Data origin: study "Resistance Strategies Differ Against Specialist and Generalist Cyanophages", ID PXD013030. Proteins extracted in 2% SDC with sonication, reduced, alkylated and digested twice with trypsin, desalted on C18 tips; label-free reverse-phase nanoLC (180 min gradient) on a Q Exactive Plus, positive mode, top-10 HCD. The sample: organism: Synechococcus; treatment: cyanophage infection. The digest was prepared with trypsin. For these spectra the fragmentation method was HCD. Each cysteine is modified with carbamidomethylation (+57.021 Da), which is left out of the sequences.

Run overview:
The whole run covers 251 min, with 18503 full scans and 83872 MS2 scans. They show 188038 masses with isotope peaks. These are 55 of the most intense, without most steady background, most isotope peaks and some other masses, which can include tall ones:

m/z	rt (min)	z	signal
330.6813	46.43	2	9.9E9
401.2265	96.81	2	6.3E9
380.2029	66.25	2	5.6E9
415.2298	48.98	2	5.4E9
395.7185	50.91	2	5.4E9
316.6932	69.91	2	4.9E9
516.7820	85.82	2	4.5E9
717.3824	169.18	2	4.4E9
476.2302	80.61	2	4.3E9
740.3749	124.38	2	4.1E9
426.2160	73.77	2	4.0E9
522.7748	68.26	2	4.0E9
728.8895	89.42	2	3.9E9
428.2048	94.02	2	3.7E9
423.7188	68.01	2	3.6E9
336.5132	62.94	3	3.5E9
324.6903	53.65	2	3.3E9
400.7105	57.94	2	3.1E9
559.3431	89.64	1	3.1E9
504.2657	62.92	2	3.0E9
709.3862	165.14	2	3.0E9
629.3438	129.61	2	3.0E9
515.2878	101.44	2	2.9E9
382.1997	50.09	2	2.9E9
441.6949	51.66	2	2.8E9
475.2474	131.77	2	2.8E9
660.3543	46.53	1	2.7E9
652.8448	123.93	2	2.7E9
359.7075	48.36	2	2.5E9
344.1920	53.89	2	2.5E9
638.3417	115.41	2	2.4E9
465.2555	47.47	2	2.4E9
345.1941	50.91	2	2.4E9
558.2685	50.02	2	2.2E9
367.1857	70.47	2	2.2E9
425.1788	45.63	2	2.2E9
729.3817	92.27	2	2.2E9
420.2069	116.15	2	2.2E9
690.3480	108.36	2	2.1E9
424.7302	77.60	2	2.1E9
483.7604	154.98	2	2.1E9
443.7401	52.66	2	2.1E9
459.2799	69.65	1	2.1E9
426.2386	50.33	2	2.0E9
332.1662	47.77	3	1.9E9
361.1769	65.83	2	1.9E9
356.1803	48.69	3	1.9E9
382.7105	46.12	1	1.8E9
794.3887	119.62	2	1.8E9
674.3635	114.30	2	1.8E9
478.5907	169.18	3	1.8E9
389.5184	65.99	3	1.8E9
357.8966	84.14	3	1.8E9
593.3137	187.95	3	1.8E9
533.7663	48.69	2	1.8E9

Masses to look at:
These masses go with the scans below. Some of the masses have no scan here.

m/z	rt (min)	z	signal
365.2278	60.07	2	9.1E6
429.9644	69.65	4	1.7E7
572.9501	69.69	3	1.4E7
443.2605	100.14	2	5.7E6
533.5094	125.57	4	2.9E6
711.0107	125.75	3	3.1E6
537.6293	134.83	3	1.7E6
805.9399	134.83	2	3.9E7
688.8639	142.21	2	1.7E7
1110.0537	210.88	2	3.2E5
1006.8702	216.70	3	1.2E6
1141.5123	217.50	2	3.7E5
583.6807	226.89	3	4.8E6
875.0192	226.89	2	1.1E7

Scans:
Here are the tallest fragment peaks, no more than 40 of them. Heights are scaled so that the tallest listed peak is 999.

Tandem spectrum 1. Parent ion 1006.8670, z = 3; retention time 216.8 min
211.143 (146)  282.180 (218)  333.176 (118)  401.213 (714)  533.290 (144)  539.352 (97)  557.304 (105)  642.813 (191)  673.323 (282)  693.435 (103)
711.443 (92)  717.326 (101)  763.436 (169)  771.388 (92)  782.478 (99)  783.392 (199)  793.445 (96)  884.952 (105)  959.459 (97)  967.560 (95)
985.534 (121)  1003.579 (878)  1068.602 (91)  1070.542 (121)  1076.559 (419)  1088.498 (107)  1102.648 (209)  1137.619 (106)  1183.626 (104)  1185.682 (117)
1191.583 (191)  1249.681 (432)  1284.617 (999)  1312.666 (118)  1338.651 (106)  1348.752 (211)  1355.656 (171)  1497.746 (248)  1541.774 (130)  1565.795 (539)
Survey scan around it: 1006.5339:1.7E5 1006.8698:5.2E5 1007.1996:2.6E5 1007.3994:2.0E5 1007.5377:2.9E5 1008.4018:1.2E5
Annotation:
401.213: y3
557.304: y5
717.326: y6
959.459: y8
1088.498: y9
1284.617: y11
642.813: y11++
1355.656: y12
1565.795: y14
783.392: y14++
539.352: b6
711.443: b8
782.478: b9
967.560: b11
1068.602: b12
693.435: b8-H2O
1137.619: b13-H2O
211.143: internal LP
282.180: internal PLA
Candidate: LVAALATAAGQTSPSLPLAPVEELCGVPER at M+1, 0.40

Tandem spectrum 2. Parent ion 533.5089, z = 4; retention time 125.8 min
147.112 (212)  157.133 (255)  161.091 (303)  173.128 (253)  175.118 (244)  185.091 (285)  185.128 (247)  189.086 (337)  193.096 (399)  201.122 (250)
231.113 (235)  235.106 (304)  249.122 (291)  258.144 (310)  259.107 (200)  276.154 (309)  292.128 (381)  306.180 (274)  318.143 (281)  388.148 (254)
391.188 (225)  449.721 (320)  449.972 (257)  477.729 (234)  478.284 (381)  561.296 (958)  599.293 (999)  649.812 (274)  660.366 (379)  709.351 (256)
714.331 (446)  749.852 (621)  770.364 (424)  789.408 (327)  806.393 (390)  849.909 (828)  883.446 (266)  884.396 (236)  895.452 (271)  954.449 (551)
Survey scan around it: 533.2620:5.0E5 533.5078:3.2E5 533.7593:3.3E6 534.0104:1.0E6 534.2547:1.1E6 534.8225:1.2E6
Annotation:
147.112: y1
276.154: y2
954.449: y8
477.729: y8++
599.293: y10++
649.812: y11++
714.331: y12++
749.852: y13++
806.393: y14++
849.909: y15++
449.721: y16++++
189.086: b2
258.144: y2-H2O
318.143: b3-H2O
161.091: a2
157.133: internal LA-CO
173.128: internal SL-CO
185.091: internal PS
185.128: internal LA
201.122: internal SL
231.113: internal TF-H2O
249.122: internal TF
449.972: y16++++ isotope
Candidate: STFPSLAETDKPELSHDEK, 0.99

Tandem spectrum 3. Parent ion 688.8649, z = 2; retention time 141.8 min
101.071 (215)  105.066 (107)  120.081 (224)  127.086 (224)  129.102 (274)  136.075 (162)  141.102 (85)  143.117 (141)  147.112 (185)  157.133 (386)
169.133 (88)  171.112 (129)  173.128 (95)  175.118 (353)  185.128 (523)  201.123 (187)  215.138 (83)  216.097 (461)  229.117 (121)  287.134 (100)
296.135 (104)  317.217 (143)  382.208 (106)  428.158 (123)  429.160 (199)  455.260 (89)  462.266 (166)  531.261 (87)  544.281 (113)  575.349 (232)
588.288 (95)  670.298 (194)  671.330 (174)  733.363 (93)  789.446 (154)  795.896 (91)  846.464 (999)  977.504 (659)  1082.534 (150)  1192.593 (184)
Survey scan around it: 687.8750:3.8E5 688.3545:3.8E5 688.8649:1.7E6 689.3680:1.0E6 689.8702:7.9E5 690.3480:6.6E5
Annotation:
175.118: y1
462.266: y4
575.349: y5
789.446: y7
846.464: y8
977.504: y9
1192.593: y11
185.128: b2
531.261: b5
544.281: y10-H2O++
382.208: b4-H2O
157.133: a2
173.128: internal LS-CO
201.123: internal LS
216.097: internal SQ
229.117: internal DL
287.134: internal ASQ
101.071: Imm-Q
Candidate: LASQMGVDLSTVR, 0.99

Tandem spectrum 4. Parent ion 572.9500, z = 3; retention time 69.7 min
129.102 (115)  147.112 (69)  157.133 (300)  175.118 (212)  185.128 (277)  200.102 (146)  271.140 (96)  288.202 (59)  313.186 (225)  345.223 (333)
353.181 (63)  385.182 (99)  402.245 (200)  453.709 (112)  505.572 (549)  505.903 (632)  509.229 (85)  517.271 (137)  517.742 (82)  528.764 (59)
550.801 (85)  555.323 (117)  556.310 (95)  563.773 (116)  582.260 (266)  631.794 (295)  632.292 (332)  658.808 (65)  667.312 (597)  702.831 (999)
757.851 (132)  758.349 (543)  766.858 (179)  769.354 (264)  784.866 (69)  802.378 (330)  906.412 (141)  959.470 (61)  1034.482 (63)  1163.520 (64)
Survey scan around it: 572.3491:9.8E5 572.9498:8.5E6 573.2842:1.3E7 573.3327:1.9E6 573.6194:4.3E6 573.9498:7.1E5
Annotation:
175.118: y1
288.202: y2
345.223: y3
402.245: y4
517.271: y5
632.292: y6
769.354: y7
385.182: y7++
906.412: y8
453.709: y8++
1034.482: y9
517.742: y9++
1163.520: y10
582.260: y10++
631.794: y11++
667.312: y12++
702.831: y13++
766.858: y14++
802.378: y15++
185.128: b2
313.186: b3
509.229: y9-NH3++
757.851: y14-H2O++
758.349: y14-NH3++
157.133: a2
200.102: internal AQ
271.140: internal AQA
Candidate: LAQAAVEQHHDDGGIR, 0.99

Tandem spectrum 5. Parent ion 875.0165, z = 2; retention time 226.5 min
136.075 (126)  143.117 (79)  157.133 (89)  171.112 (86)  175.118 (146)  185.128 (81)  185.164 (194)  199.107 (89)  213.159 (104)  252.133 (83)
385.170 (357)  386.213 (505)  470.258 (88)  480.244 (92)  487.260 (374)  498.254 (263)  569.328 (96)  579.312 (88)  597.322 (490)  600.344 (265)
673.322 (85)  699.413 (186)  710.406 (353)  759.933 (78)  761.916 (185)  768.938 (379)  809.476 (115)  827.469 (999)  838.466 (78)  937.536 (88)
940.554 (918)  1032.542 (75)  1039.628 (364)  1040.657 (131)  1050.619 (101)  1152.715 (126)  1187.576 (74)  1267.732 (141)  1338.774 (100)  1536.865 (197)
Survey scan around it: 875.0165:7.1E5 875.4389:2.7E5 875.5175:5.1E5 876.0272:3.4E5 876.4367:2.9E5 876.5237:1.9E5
Annotation:
175.118: y1
386.213: y4
487.260: y5
600.344: y6
699.413: y7
827.469: y9
940.554: y10
1039.628: y11
1152.715: y12
1267.732: y13
1338.774: y14
1536.865: y16
768.938: y16++
213.159: b2
597.322: b6
710.406: b7
809.476: b8
1050.619: b11
759.933: y16-H2O++
579.312: b6-H2O
185.164: a2
569.328: a6
143.117: internal IG-CO
171.112: internal IG
199.107: internal PT
385.170: internal PTAD
498.254: internal PTADL
Candidate: LVPTADLVIGAVLTPGGR, 0.99

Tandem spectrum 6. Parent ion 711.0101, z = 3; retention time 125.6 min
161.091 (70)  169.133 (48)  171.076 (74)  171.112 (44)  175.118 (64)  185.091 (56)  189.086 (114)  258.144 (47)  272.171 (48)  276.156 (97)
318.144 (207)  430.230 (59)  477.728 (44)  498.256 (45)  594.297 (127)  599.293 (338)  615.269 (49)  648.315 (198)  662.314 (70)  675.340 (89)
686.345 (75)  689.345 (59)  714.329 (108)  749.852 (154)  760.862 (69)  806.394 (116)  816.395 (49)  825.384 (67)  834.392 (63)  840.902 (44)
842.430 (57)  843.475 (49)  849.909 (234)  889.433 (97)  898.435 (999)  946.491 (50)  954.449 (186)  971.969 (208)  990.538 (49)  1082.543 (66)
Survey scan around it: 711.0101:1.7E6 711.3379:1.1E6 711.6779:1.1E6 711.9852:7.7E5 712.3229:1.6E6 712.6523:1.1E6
The same neutral mass as scan 2, at another charge and at about the same time. The peaks in common include that scan's y2, y8, y8++, y10++, y12++, y13++, y14++ and y15++.
Annotation:
276.156: y2
615.269: y5
954.449: y8
477.728: y8++
1082.543: y9
599.293: y10++
714.329: y12++
749.852: y13++
806.394: y14++
849.909: y15++
898.435: y16++
971.969: y17++
648.315: y17+++
189.086: b2
258.144: y2-H2O
840.902: y15-H2O++
889.433: y16-H2O++
171.076: b2-H2O
318.144: b3-H2O
686.345: b7-H2O
161.091: a2
185.091: internal PS
498.256: internal PSLAE
Candidate: STFPSLAETDKPELSHDEK, 0.99

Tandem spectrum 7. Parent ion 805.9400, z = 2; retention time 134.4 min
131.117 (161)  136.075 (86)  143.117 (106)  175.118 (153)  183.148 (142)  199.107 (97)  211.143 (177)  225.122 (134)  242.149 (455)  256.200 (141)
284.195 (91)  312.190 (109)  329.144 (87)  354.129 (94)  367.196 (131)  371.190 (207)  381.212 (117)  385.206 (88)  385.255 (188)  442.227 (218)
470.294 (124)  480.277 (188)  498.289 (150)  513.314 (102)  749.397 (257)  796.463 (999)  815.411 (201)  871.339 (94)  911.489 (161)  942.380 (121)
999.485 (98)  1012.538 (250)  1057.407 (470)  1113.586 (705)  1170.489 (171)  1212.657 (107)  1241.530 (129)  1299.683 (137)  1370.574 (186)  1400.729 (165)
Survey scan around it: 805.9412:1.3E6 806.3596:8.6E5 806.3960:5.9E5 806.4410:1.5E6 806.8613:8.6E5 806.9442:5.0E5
Annotation:
175.118: y1
385.255: y3
513.314: y4
796.463: y7
911.489: y8
1012.538: y9
1113.586: y10
1212.657: y11
1299.683: y12
1400.729: y13
749.397: y14++
211.143: b2
312.190: b3
498.289: b5
815.411: b8
381.212: b4-H2O
480.277: b5-H2O
183.148: a2
284.195: a3
470.294: a5
199.107: internal PT
385.206: internal PTSV
Candidate: LPTSVTTDPSVQPLR, 0.99

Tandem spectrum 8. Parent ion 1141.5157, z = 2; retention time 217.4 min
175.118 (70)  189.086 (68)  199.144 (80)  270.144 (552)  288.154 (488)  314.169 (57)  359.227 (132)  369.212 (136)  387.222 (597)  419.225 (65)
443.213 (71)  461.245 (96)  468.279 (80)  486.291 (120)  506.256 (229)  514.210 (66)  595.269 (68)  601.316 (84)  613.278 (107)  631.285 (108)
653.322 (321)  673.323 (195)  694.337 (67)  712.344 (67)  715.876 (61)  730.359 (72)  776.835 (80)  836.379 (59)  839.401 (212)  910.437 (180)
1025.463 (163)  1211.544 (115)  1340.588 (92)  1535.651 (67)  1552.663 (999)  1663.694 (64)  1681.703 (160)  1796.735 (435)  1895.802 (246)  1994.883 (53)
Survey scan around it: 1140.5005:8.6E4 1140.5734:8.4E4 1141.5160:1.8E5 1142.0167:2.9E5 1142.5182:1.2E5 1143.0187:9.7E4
Annotation:
419.225: y4
506.256: y5
653.322: y6
839.401: y7
910.437: y8
1025.463: y9
1211.544: y10
1340.588: y11
1552.663: y13
776.835: y13++
1681.703: y14
1796.735: y15
1895.802: y16
1994.883: y17
189.086: b2
288.154: b3
387.222: b4
486.291: b5
601.316: b6
730.359: b7
1535.651: y13-NH3
1663.694: y14-H2O
270.144: b3-H2O
369.212: b4-H2O
468.279: b5-H2O
712.344: b7-H2O
359.227: a4
199.144: internal VV
314.169: internal VVD
443.213: internal VVDE
Candidate: STVVVDEPDEWDAWFSSNAK, 0.99

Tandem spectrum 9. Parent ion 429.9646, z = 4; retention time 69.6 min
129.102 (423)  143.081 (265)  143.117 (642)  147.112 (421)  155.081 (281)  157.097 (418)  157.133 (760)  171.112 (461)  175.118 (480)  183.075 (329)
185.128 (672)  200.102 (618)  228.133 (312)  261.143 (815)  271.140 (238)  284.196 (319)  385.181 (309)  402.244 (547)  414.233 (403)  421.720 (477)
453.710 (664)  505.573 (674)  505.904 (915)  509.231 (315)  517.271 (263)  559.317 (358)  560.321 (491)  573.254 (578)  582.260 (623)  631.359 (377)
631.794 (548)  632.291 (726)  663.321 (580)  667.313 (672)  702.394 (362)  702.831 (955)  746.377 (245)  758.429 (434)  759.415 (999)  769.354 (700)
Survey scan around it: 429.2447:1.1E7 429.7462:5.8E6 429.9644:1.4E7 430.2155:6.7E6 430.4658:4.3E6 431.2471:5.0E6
Same neutral mass as scan 4, at another charge and at about the same time. Shared peaks include scan 4's y6, y7, y7++, y8++, y10++, y11++, y12++ and y13++.
Annotation:
175.118: y1
402.244: y4
517.271: y5
632.291: y6
769.354: y7
385.181: y7++
453.710: y8++
582.260: y10++
631.794: y11++
667.313: y12++
702.831: y13++
185.128: b2
509.231: y9-NH3++
573.254: y10-H2O++
157.133: a2
143.081: internal AA
143.117: internal AV-CO
171.112: internal AV
200.102: internal AQ
228.133: internal GGI
271.140: internal AQA
Candidate: LAQAAVEQHHDDGGIR, 0.99

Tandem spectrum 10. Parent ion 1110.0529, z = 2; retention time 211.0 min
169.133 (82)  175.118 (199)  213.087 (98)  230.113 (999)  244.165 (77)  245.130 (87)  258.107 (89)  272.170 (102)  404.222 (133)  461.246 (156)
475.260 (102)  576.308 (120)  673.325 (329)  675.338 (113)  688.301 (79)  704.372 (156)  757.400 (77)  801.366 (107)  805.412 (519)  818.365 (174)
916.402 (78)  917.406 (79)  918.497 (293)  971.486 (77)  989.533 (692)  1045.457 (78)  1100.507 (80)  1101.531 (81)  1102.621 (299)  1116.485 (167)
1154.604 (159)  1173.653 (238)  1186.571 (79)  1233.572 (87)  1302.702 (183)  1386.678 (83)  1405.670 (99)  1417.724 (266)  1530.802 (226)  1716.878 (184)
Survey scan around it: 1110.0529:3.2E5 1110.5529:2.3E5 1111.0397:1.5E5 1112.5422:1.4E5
Annotation:
175.118: y1
404.222: y3
475.260: y4
576.308: y5
704.372: y6
805.412: y7
918.497: y8
989.533: y9
1102.621: y10
1173.653: y11
1302.702: y12
1417.724: y13
1530.802: y14
1716.878: y16
245.130: b2
688.301: b6
801.366: b7
916.402: b8
1045.457: b9
1116.485: b10
757.400: y14-NH3++
230.113: internal TQ
258.107: internal EQ
917.406: b8 isotope
Candidate: LMEQGELDEAIALTQTATQR at M+1, 0.99

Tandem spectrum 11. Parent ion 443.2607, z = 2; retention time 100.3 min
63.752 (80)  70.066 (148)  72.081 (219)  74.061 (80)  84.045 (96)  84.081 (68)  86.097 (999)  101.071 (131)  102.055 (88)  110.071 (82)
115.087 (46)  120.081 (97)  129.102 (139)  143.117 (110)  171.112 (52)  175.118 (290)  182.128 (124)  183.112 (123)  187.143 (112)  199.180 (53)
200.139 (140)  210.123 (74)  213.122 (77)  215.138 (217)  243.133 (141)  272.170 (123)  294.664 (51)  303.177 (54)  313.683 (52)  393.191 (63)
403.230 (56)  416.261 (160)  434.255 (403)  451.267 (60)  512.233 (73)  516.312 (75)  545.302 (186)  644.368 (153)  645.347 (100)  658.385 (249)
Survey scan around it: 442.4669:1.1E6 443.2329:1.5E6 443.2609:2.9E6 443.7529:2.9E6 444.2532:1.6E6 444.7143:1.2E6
Annotation:
175.118: y1
303.177: y2
416.261: y3
545.302: y4
658.385: y5
210.123: b2-H2O
101.071: a1
200.139: a2
434.255: precursor-H2O++
215.138: internal LE-CO
243.133: internal LE
72.081: Imm-V
84.045: Imm-E-H2O
86.097: Imm-L/I
102.055: Imm-E
Candidate: QVLELQR, 0.98

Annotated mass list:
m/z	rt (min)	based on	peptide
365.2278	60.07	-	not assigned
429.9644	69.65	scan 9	LAQAAVEQHHDDGGIR
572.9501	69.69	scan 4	LAQAAVEQHHDDGGIR
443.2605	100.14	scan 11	QVLELQR
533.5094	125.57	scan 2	STFPSLAETDKPELSHDEK
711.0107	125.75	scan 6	STFPSLAETDKPELSHDEK
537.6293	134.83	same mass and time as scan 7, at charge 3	LPTSVTTDPSVQPLR
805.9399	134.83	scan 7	LPTSVTTDPSVQPLR
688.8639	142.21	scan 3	LASQMGVDLSTVR
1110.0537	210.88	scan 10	LMEQGELDEAIALTQTATQR at M+1
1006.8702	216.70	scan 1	LVAALATAAGQTSPSLPLAPVEELCGVPER at M+1 (only a guess)
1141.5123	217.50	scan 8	STVVVDEPDEWDAWFSSNAK
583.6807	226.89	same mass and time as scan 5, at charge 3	LVPTADLVIGAVLTPGGR
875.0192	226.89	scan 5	LVPTADLVIGAVLTPGGR